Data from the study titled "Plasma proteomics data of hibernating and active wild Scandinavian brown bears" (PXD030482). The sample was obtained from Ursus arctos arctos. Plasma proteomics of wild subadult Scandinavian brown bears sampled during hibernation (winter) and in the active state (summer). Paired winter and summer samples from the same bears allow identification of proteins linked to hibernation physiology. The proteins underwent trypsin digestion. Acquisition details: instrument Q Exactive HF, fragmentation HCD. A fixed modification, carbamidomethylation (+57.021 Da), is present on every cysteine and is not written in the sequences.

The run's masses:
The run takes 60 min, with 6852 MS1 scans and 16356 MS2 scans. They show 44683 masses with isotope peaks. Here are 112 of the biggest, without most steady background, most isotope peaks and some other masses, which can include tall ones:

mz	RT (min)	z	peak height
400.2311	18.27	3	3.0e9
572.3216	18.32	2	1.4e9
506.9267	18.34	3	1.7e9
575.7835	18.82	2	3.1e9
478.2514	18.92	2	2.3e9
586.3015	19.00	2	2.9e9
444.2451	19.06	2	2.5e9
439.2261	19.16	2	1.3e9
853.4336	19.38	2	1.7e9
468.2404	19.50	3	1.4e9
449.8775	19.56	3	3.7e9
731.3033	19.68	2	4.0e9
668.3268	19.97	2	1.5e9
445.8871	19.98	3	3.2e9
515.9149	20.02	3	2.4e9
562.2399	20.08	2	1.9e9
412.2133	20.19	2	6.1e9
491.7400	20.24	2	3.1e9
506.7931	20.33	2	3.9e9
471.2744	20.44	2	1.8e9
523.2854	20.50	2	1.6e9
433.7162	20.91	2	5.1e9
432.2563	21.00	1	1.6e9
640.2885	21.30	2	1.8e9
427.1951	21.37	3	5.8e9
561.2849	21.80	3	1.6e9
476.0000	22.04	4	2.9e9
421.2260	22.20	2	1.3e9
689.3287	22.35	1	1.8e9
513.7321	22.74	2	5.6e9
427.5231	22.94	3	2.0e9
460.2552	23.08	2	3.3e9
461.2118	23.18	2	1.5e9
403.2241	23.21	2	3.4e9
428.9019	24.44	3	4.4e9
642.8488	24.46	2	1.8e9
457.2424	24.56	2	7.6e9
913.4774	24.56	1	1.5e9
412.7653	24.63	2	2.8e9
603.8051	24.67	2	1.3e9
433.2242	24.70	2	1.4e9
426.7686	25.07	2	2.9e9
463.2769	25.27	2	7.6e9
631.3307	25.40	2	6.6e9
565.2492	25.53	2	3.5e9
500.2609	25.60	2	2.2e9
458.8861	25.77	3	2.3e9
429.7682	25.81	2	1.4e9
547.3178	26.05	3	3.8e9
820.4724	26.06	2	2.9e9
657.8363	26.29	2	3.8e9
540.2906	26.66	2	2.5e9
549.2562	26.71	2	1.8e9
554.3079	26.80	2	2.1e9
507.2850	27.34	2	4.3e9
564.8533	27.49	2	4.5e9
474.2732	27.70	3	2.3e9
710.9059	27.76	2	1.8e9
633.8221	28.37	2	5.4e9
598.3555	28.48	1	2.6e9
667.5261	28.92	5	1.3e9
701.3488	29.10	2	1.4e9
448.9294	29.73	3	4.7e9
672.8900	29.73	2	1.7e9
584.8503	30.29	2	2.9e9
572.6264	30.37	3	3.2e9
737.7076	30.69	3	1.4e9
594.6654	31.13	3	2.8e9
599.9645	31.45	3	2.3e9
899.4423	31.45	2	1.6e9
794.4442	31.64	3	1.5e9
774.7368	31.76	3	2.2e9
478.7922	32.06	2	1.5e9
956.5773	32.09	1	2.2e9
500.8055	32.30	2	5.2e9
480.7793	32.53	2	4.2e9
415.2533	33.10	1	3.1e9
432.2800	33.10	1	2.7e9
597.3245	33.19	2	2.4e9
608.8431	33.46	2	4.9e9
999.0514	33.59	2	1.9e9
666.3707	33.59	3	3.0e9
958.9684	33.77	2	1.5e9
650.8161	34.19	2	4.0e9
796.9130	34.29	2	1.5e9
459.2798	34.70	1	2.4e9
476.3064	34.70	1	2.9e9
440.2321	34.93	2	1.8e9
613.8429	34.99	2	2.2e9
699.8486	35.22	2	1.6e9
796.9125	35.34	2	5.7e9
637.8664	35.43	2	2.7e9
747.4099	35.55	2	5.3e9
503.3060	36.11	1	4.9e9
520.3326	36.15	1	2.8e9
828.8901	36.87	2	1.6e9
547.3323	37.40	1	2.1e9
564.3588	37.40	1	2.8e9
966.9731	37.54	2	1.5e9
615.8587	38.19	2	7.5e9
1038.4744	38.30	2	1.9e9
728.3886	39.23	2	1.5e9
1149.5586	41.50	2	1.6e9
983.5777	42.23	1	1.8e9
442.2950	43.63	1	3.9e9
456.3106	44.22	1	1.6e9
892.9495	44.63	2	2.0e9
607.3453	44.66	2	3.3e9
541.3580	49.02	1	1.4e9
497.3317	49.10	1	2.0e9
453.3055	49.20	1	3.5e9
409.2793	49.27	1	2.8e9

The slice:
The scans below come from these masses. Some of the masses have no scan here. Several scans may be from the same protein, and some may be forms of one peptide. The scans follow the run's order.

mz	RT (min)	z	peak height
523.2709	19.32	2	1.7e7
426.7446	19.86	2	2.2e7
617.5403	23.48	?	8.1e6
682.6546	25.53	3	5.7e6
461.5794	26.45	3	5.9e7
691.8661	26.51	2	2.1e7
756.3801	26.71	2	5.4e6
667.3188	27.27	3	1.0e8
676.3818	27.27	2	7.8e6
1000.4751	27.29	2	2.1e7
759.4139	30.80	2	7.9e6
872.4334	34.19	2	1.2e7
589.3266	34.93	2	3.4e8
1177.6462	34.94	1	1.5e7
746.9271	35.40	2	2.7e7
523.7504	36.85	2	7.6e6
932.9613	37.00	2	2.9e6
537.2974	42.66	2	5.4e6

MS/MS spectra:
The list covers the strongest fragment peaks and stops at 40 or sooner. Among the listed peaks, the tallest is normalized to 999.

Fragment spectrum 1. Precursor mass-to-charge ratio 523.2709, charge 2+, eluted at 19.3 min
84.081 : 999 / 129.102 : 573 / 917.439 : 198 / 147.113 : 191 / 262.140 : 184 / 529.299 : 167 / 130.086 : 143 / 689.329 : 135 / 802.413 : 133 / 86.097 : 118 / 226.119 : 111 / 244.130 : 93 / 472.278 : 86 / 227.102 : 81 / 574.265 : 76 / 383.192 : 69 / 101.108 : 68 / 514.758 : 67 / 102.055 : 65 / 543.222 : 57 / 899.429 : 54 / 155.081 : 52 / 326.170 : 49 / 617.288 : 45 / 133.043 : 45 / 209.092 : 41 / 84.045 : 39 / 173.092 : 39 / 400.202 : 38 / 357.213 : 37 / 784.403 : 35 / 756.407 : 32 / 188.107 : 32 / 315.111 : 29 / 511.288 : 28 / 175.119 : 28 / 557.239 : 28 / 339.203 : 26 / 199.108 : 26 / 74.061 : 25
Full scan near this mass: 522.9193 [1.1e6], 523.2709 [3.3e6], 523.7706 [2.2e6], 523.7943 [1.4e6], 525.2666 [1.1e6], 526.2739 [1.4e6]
Annotated peaks: y1 +K 147.113, y2 +D 262.140, y4 +PL 472.278, y5 +G 529.299, y6 +C 689.329, y7 +L 802.413, y8 +D 917.439, b2 +KD 244.130, b3 +L 357.213, b5 +CG 574.265, b7 +PL 784.403, b8 +D 899.429, y1-H2O 129.102, y1-NH3 130.086, y5-H2O 511.288, b2-H2O 226.119, b2-NH3 227.102, b3-H2O 339.203, b5-NH3 557.239, a1 101.108, a7 756.407, precursor-NH3 2+ 514.758, GP internal 155.081, CGP internal 315.111, PLD internal 326.170, GPLD internal 383.192, Imm-K-NH3 84.081, Imm-L/I 86.097, Imm-C(cam) 133.043
Proposed sequence: KDLCGPLDK (confidence 0.99)
Protein: Alpha-1-acid glycoprotein (LOC103680130, A0A384DLK6, Ursus maritimus)

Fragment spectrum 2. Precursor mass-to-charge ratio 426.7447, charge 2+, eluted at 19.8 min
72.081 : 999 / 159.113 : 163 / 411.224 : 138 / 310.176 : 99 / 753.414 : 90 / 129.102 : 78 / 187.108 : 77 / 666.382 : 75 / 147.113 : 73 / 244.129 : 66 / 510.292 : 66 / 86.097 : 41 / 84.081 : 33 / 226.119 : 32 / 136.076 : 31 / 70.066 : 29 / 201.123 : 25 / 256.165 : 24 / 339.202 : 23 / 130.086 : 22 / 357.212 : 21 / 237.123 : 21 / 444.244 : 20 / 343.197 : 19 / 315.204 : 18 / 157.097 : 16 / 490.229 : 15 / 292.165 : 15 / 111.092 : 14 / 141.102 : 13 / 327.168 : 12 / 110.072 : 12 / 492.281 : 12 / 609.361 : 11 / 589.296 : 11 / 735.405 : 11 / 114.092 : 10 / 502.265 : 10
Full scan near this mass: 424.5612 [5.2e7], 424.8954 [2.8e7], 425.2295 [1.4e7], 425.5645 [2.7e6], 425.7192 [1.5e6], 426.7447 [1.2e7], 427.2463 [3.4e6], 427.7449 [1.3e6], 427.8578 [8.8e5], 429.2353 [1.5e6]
Annotated peaks: y1 +K 147.113, y2 +Y 310.176, y3 +T 411.224, y4 +V 510.292, y5 +V 609.361, y6 +G 666.382, y7 +S 753.414, b2 +VS 187.108, b3 +G 244.129, b4 +V 343.197, y1-H2O 129.102, y1-NH3 130.086, y2-H2O 292.165, y4-H2O 492.281, y7-H2O 735.405, b3-H2O 226.119, a2 159.113, a4 315.204, GV internal 157.097, VT internal 201.123, GVV internal 256.165, GVVT internal 357.212, Imm-V 72.081, Imm-K-NH3 84.081, Imm-Y 136.076
Proposed sequence: VSGVVTYK (confidence 0.99)
Protein: Ig mu chain C region (IGHM, A0A452RQZ0, Ursus americanus)

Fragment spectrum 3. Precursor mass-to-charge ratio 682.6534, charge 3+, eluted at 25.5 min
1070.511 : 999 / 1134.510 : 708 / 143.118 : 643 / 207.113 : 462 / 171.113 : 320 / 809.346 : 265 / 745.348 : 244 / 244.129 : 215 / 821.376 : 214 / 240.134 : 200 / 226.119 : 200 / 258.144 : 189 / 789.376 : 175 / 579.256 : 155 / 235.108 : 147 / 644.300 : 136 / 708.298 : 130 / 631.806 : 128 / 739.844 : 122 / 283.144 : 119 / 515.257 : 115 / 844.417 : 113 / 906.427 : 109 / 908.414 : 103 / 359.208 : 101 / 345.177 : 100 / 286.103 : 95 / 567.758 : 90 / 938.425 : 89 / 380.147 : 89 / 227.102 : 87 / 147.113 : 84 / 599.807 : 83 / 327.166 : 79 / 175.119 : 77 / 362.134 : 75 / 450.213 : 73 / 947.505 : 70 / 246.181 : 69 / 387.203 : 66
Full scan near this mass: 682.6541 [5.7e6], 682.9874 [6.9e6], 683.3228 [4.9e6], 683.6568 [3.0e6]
Annotated peaks: y1 +R 175.119, y3 +QM[Oxidation] 450.213, y4 +E 579.256, y5 +E 708.298, y6 +T 809.346, y7 +V 908.414, y9 +PE 1134.510, y9 2+ 567.758, y10 2+ +K 631.806, y12 2+ +TD 739.844, y13 2+ +Y 821.376, y15 2+ +SF 938.425, b2 +GL 171.113, b3 +S 258.144, y4-CH4SO 515.257, y5-CH4SO 644.300, y6-CH4SO 745.348, y7-CH4SO 844.417, y9-CH4SO 1070.511, y10-CH4SO 2+ 599.807, y13-CH4SO 2+ 789.376, y15-CH4SO 2+ 906.427, b3-H2O 240.134, b4-H2O 387.203, a2 143.118, SF-CO internal 207.113, PE internal 227.102, SF internal 235.108, DK internal 244.129, TDK-H2O internal 327.166, TDK internal 345.177, YTD-H2O internal 362.134, YTD internal 380.147
Proposed sequence: GLSFYTDKPEVTEEQM[Oxidation]R (confidence 0.99)
Protein: Alpha-1-acid glycoprotein (LOC103680130, A0A384DLK6, Ursus maritimus)

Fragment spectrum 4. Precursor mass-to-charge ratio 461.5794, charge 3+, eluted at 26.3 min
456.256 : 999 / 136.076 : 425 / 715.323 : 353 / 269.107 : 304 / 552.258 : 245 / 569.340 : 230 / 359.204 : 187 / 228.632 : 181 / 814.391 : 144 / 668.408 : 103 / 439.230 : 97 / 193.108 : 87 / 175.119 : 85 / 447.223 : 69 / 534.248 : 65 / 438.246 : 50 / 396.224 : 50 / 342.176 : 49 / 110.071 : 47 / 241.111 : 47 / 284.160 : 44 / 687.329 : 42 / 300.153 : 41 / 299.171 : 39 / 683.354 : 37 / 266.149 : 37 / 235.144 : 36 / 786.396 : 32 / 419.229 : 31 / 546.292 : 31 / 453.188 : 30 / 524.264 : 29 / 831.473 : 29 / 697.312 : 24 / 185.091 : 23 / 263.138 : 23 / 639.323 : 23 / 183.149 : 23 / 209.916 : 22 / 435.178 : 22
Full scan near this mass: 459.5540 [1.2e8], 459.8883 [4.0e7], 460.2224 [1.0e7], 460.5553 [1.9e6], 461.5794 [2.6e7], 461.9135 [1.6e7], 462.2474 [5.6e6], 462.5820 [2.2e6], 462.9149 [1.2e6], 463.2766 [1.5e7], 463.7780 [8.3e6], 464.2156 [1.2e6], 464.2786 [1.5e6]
Annotated peaks: y1 +R 175.119, y3 +PS 359.204, y4 +P 456.256, y4 2+ 228.632, y5 +L 569.340, y6 +V 668.408, y7 +Y 831.473, b2 +HM 269.107, b4 +PS 453.188, b5 +V 552.258, b6 +Y 715.323, b7 +V 814.391, y3-NH3 342.176, y4-H2O 438.246, y4-NH3 439.230, b4-H2O 435.178, b5-H2O 534.248, b6-H2O 697.312, a2 241.111, a5 524.264, a6 687.329, a7 786.396, PS internal 185.091, VY-CO internal 235.144, VY internal 263.138, PSV-H2O internal 266.149, PSV internal 284.160, PSVY internal 447.223, PSVYV internal 546.292, Imm-H 110.071, Imm-Y 136.076
Proposed sequence: HMPSVYVLPPSR (confidence 0.99)
Protein: Ig mu chain C region (IGHM, A0A452RQZ0, Ursus americanus)

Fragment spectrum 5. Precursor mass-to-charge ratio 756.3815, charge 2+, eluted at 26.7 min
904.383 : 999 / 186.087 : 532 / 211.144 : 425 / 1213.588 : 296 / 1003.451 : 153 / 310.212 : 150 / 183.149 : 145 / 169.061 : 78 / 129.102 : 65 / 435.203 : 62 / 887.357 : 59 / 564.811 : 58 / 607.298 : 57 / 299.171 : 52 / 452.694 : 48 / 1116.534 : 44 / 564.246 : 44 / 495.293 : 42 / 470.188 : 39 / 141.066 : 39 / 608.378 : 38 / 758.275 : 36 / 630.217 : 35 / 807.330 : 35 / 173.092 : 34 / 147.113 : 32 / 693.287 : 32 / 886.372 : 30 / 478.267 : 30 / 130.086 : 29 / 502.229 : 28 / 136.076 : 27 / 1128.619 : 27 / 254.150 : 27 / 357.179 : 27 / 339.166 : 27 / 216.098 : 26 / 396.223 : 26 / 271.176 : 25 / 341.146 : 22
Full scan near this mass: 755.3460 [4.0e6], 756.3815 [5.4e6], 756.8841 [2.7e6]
Annotated peaks: y1 +K 147.113, y3 +CQ 435.203, y4 +E 564.246, y5 +E 693.287, y6 +N 807.330, y7 +P 904.383, y7 2+ 452.694, y8 +V 1003.451, y8 2+ 502.229, y9 +L 1116.534, y10 +P 1213.588, y10 2+ 607.298, b2 +AN 186.087, b3 +I 299.171, b4 +P 396.223, b6 +LV 608.378, y1-H2O 129.102, y1-NH3 130.086, y7-H2O 886.372, y7-NH3 887.357, b2-NH3 169.061, a3 271.176, IP-CO internal 183.149, IP internal 211.144, PLV internal 310.212, PNE internal 341.146, PNEE internal 470.188, PNEEC internal 630.217, PNEECQ internal 758.275
Proposed sequence: ANIPLVPNEECQK (confidence 0.99)
Protein: Plasma kallikrein (KLKB1, A0A452RK69, Ursus americanus)

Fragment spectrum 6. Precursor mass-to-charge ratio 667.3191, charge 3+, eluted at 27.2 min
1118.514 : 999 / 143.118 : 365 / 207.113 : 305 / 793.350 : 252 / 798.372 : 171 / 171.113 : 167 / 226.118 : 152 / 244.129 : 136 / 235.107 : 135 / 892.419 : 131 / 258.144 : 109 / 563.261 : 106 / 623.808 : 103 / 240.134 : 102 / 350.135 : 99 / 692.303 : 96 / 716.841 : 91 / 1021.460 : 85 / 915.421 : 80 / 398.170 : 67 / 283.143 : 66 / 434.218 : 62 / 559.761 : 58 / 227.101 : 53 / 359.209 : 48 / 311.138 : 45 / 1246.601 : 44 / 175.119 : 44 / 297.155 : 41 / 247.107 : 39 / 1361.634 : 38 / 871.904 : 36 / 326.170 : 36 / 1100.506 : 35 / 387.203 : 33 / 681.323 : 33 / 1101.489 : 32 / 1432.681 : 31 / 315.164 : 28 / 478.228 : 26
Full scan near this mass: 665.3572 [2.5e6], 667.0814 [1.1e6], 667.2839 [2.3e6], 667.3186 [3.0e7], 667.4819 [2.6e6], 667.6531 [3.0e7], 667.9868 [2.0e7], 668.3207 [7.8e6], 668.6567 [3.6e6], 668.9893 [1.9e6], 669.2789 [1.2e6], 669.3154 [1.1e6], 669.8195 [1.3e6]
Annotated peaks: y1 +R 175.119, y3 +QM 434.218, y4 +E 563.261, y5 +E 692.303, y6 +T 793.350, y7 +V 892.419, y8 +E 1021.460, y9 +P 1118.514, y9 2+ 559.761, y10 +K 1246.601, y10 2+ 623.808, y11 +D 1361.634, y11 2+ 681.323, y12 +A 1432.681, y12 2+ 716.841, y13 2+ +Y 798.372, y14 2+ +F 871.904, y15 2+ +S 915.421, b2 +GL 171.113, b3 +S 258.144, y9-H2O 1100.506, y9-NH3 1101.489, b3-H2O 240.134, b4-H2O 387.203, a2 143.118, SF-CO internal 207.113, PE internal 227.101, SF internal 235.107, DK internal 244.129, FY-CO internal 283.143, FY internal 311.138, ADK internal 315.164, PEV internal 326.170, YAD internal 350.135, SFY internal 398.170, YADK internal 478.228
Proposed sequence: GLSFYADKPEVTEEQMR (confidence 0.99)
Protein: a variant or close relative of Alpha-1-acid glycoprotein (LOC103680130, A0A384DLK6, Ursus maritimus)

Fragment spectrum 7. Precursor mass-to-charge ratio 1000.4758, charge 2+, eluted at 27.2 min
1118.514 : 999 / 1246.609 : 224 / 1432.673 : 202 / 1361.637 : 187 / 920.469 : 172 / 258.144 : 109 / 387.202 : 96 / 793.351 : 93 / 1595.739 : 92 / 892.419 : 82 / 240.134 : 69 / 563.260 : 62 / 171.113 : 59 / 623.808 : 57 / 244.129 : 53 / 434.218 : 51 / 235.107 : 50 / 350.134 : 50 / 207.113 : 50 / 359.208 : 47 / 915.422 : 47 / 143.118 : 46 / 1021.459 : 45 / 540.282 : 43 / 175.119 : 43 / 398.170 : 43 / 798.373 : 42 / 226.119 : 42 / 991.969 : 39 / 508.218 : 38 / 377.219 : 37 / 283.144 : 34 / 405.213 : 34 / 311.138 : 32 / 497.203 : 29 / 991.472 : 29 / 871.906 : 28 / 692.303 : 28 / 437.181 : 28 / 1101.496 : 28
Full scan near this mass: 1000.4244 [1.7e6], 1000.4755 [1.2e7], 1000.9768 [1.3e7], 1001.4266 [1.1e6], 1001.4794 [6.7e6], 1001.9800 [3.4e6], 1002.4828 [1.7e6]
The same neutral mass as scan 6, in a different charge state and at about the same time. Recurring here: that scan's y9, y10, y10 2+, y11, y12, y13 2+, y14 2+ and y15 2+.
Annotated peaks: y1 +R 175.119, y3 +QM 434.218, y4 +E 563.260, y5 +E 692.303, y6 +T 793.351, y7 +V 892.419, y8 +E 1021.459, y9 +P 1118.514, y10 +K 1246.609, y10 2+ 623.808, y11 +D 1361.637, y12 +A 1432.673, y13 +Y 1595.739, y13 2+ 798.373, y14 2+ +F 871.906, y15 2+ +S 915.422, b2 +GL 171.113, b3 +S 258.144, b4 +F 405.213, y9-NH3 1101.496, b3-H2O 240.134, b4-H2O 387.202, a2 143.118, a4 377.219, precursor-H2O 2+ 991.472, precursor-NH3 2+ 991.969, SF-CO internal 207.113, SF internal 235.107, DK internal 244.129, FY-CO internal 283.144, FY internal 311.138, YAD internal 350.134, SFY internal 398.170, FYAD internal 497.203
Proposed sequence: GLSFYADKPEVTEEQMR (confidence 0.99)
Protein: a variant or close relative of Alpha-1-acid glycoprotein (LOC103680130, A0A384DLK6, Ursus maritimus)

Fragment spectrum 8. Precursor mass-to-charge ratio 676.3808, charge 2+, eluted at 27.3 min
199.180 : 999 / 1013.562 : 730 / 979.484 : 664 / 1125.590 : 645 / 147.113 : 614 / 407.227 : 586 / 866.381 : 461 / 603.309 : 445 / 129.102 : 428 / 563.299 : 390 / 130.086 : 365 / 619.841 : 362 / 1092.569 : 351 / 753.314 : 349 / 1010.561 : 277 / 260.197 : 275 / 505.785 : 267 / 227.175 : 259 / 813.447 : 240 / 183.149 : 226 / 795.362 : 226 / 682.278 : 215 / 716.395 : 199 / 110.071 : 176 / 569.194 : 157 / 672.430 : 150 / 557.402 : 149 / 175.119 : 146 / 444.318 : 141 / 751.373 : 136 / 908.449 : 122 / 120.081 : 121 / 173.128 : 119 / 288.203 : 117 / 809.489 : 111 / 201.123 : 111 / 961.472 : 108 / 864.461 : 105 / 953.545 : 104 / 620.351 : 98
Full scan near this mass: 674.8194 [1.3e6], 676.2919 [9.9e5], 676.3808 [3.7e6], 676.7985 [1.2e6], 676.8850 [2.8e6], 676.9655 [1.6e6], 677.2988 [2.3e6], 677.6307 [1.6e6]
Annotated peaks: y1 +K 147.113, y2 +I 260.197, y4 +AL 444.318, y5 +I 557.402, y6 +D 672.430, y7 +H 809.489, y9 +SG 953.545, y10 +G 1010.561, y10 2+ 505.785, y11 +D 1125.590, y11 2+ 563.299, y12 2+ +L 619.841, b2 +IL 227.175, b8 795.362, b9 +I 908.449, b10 +A 979.484, b11 +L 1092.569, y1-H2O 129.102, y1-NH3 130.086, b10-H2O 961.472, a2 199.180, Imm-H 110.071
Proposed sequence: ILDGSGHDIALIK (confidence 0.99)
Protein: Plasma kallikrein (KLKB1, A0A452RK69, Ursus americanus)

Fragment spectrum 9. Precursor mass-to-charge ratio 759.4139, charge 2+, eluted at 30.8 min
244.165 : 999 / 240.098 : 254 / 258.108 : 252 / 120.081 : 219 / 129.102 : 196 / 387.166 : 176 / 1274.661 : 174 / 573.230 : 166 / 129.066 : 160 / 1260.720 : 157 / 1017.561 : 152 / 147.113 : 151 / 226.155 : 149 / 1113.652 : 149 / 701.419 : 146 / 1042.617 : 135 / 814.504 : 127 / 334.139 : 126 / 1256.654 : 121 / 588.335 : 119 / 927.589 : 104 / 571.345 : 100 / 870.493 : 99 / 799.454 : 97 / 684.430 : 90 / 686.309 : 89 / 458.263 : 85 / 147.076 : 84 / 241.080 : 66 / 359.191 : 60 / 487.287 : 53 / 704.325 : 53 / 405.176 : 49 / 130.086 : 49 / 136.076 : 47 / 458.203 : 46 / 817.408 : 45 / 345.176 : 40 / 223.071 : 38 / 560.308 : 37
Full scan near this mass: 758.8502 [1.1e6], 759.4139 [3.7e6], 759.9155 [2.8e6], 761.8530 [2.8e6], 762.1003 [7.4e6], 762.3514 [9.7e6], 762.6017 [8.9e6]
Annotated peaks: y1 +K 147.113, y2 +P 244.165, y3 +D 359.191, y4 +K 487.287, y5 +T 588.335, y6 +L 701.419, y7 +L 814.504, y8 +L 927.589, y9 +D 1042.617, y10 +A 1113.652, y11 +F 1260.720, b2 +EQ 258.108, b3 +F 405.176, b6 +ADL 704.325, b7 +L 817.408, b11 1274.661, y1-H2O 129.102, y1-NH3 130.086, y2-H2O 226.155, b2-H2O 240.098, b2-NH3 241.080, b3-H2O 387.166, b4-H2O 458.203, b5-H2O 573.230, b6-H2O 686.309, b11-H2O 1256.654, FAD internal 334.139, TKD internal 345.176, LTKD internal 458.263, Imm-F 120.081
Proposed sequence: EQFADLLLTKDPK (confidence 0.99)
Protein: Alpha-1-acid glycoprotein (LOC103680130, A0A384DLK6, Ursus maritimus)

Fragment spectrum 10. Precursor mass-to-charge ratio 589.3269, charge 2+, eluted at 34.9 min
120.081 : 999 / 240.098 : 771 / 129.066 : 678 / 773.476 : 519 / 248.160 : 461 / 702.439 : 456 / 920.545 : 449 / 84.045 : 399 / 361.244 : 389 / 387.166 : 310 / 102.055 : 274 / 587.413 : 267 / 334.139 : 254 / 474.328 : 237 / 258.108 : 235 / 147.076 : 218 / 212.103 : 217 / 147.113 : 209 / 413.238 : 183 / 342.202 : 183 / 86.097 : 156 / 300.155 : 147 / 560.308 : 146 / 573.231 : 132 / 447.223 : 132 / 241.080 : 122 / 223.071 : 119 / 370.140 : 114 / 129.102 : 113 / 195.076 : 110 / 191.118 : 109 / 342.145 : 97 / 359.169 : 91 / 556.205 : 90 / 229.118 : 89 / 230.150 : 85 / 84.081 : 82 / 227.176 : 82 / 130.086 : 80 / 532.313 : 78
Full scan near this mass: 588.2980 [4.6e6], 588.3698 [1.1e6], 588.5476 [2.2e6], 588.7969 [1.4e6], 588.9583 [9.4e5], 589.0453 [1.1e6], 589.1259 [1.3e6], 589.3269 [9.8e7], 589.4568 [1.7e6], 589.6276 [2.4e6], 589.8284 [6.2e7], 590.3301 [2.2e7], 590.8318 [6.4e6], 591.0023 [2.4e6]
Compared with scan 9, this peptide measures about 340.17 Da lighter. Shared peaks include scan 9's b2 and y1. Moved by the same mass: that scan's y5 to 248.160 (y2 here), y6 to 361.244 (y3 here), y7 to 474.328 (y4 here), y8 to 587.413 (y5 here), y9 to 702.439 (y6 here).
Annotated peaks: y1 +K 147.113, y2 +T 248.160, y3 +L 361.244, y4 +L 474.328, y5 +L 587.413, y6 +D 702.439, y7 +A 773.476, y8 +F 920.545, b2 +EQ 258.108, y1-H2O 129.102, y1-NH3 130.086, y2-H2O 230.150, b2-H2O 240.098, b2-NH3 241.080, b3-H2O 387.166, b5-H2O 573.231, a1 102.055, LL internal 227.176, DL internal 229.118, ADL internal 300.155, FAD internal 334.139, DLL internal 342.202, ADLL internal 413.238, FADL internal 447.223, Imm-E-H2O 84.045, Imm-K-NH3 84.081, Imm-L/I 86.097, Imm-F 120.081
Proposed sequence: EQFADLLLTK (confidence 0.99)
Protein: Alpha-1-acid glycoprotein (LOC103680130, A0A384DLK6, Ursus maritimus)

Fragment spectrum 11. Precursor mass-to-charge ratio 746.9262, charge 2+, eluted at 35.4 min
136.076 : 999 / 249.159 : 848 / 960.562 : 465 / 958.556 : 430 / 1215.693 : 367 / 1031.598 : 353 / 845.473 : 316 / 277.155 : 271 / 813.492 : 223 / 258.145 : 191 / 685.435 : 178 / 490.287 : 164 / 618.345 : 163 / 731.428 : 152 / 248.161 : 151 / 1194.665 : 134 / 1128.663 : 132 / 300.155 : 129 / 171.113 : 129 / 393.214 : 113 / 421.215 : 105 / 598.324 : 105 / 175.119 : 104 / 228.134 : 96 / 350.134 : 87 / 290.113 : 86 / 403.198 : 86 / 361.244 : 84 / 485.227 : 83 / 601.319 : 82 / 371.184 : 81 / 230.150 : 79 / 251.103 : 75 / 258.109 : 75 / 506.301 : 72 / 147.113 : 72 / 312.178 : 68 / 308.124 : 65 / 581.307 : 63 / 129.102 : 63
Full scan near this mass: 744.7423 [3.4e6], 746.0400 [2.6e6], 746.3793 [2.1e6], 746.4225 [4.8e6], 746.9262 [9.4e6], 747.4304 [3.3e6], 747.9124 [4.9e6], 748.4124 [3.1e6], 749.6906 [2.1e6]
Annotated peaks: y1 +K 147.113, y2 +T 248.161, y3 +I 361.244, y4 +E 490.287, y5 +Q 618.345, y6 +L 731.428, y7 +N 845.473, y8 +L 958.556, y10 +GI 1128.663, y11 +S 1215.693, b2 +IY 277.155, y1-H2O 129.102, y2-H2O 230.150, y5-NH3 601.319, b4-H2O 403.198, a2 249.159, GI internal 171.113, LN internal 228.134, YS internal 251.103, QE internal 258.109, SGI internal 258.145, YSG-H2O internal 290.113, YSG internal 308.124, Imm-Y 136.076
Proposed sequence: IYSGILNLQEITK picked at isotope +1 (confidence 0.99)
Protein: Plasma kallikrein (KLKB1, A0A452RK69, Ursus americanus)

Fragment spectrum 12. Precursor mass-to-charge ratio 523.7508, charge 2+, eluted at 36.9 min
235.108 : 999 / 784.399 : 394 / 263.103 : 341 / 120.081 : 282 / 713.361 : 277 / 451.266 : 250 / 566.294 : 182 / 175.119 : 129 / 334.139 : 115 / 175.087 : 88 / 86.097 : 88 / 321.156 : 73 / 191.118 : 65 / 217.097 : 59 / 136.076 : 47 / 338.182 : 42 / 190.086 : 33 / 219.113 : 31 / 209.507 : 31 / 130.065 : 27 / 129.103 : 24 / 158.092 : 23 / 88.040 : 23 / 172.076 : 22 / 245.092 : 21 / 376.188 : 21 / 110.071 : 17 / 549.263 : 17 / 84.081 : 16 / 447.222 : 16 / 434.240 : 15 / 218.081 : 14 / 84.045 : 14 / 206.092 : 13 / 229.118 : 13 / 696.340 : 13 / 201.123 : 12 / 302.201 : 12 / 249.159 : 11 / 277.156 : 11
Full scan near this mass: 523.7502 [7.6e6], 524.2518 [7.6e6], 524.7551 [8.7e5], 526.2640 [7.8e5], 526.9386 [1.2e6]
Annotated peaks: y1 +R 175.119, y2 +Y 338.182, y3 +L 451.266, y4 +D 566.294, y5 +F 713.361, y6 +A 784.399, b2 +DF 263.103, b3 +A 334.139, y1-NH3 158.092, y2-NH3 321.156, y3-NH3 434.240, y4-NH3 549.263, y5-NH3 696.340, b2-H2O 245.092, a1 88.040, a2 235.108, FA-CO internal 191.118, DL-CO internal 201.123, FA internal 219.113, DL internal 229.118, LY-CO internal 249.159, LY internal 277.156, FDL internal 376.188, AFDL internal 447.222, Imm-L/I 86.097, Imm-F 120.081, Imm-Y 136.076
Proposed sequence: DFAFDLYR (confidence 0.99)
Protein: Serpin family A member 5 (SERPINA5, A0A452RLN7, Ursus americanus)

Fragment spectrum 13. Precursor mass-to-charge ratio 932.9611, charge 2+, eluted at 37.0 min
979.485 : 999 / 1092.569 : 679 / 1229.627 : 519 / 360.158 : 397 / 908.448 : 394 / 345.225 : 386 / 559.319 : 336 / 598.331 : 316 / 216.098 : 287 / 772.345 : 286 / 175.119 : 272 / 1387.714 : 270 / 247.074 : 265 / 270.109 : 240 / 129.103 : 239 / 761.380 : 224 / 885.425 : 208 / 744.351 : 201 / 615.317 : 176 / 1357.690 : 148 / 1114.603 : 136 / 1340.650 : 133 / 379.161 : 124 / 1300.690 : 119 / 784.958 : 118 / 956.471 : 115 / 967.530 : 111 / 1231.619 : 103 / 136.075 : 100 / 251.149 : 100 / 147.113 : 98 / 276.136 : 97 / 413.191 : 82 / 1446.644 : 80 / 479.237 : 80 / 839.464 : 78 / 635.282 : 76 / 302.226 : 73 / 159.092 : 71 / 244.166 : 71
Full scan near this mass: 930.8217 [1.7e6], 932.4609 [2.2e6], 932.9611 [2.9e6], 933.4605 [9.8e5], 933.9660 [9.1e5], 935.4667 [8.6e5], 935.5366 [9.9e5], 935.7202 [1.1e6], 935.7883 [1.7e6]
Annotated peaks: y1 +R 175.119, y3 +VA 345.225, y5 +VD 559.319, y7 +SD 761.380, y8 +F 908.448, y9 +A 979.485, y10 +L 1092.569, y11 +H 1229.627, y11 2+ 615.317, y12 +Q 1357.690, b2 +MD 247.074, b3 +I 360.158, b5 +FQ 635.282, b6 +H 772.345, b7 +L 885.425, b8 +A 956.471, y7-NH3 744.351, y12-NH3 1340.650, HL internal 251.149, FQ internal 276.136, FQH internal 413.191
Proposed sequence: MDIFQHLAFSDVDVAR picked at isotope +1 (confidence 0.99)
Protein: Plasma kallikrein (KLKB1, A0A452RK69, Ursus americanus)

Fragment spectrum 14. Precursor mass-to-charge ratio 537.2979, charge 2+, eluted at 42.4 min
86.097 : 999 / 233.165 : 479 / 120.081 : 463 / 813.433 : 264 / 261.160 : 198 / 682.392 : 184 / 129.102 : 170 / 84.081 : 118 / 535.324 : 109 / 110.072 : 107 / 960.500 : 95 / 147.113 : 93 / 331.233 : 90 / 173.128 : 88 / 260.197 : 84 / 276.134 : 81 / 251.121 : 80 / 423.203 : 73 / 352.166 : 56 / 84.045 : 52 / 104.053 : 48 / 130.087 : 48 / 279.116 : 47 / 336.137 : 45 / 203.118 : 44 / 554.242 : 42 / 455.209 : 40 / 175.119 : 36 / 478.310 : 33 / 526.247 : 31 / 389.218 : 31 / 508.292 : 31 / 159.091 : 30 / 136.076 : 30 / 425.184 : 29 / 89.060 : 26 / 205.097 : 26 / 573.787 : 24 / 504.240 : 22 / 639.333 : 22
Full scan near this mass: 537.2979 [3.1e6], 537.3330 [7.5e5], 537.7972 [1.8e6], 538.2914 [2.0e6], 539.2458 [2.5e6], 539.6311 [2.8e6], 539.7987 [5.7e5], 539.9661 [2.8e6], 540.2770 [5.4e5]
Annotated peaks: y1 +K 147.113, y2 +L 260.197, y3 +A 331.233, y5 +GF 535.324, y6 +F 682.392, y7 +M 813.433, y8 +F 960.500, b2 +IF 261.160, y1-H2O 129.102, y1-NH3 130.087, a2 233.165, FG internal 205.097, FM-CO internal 251.121, GFA internal 276.134, FM internal 279.116, MFG internal 336.137, FGF internal 352.166, GFAL internal 389.218, FGFA internal 423.203, Imm-K-NH3 84.081, Imm-L/I 86.097, Imm-M 104.053, Imm-F 120.081
Proposed sequence: IFMFGFALK (confidence 0.99)
Protein: Alpha-1-acid glycoprotein (LOC103680130, A0A384DLK6, Ursus maritimus)

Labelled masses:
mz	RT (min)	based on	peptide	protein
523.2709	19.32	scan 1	KDLCGPLDK	Alpha-1-acid glycoprotein (A0A384DLK6)
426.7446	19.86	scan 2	VSGVVTYK	IGHM
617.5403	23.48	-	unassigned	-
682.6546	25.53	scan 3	GLSFYTDKPEVTEEQM[Oxidation]R	Alpha-1-acid glycoprotein (A0A384DLK6)
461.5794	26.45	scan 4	HMPSVYVLPPSR	IGHM
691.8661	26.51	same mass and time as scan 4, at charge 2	HMPSVYVLPPSR	IGHM
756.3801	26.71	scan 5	ANIPLVPNEECQK	KLKB1
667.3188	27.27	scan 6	GLSFYADKPEVTEEQMR	a variant or close relative of Alpha-1-acid glycoprotein (A0A384DLK6)
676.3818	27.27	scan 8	ILDGSGHDIALIK	KLKB1
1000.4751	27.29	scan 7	GLSFYADKPEVTEEQMR	a variant or close relative of Alpha-1-acid glycoprotein (A0A384DLK6)
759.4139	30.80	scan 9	EQFADLLLTKDPK	Alpha-1-acid glycoprotein (A0A384DLK6)
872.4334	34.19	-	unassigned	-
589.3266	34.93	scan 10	EQFADLLLTK	Alpha-1-acid glycoprotein (A0A384DLK6)
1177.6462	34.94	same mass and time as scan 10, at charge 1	EQFADLLLTK	Alpha-1-acid glycoprotein (A0A384DLK6)
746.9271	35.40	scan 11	IYSGILNLQEITK picked at isotope +1	KLKB1
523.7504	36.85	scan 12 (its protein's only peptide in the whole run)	DFAFDLYR	SERPINA5 (rests on one peptide)
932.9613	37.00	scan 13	MDIFQHLAFSDVDVAR picked at isotope +1	KLKB1
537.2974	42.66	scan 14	IFMFGFALK	Alpha-1-acid glycoprotein (A0A384DLK6)

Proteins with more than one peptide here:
- Scans 1, 3, 6, 7, 9, 10 and 14: 6 peptides of Alpha-1-acid glycoprotein (LOC103680130, A0A384DLK6, Ursus maritimus) or of its close relatives.
- Scans 2 and 4: 2 peptides of Ig mu chain C region (IGHM, A0A452RQZ0, Ursus americanus). These scans cover residues 148-155 and 305-316 of its 480 residues.
- Scans 5, 8, 11 and 13: 4 peptides of Plasma kallikrein (KLKB1, A0A452RK69, Ursus americanus). These scans cover residues 203-218, 446-458, 476-488 and 538-550 of its 634 residues.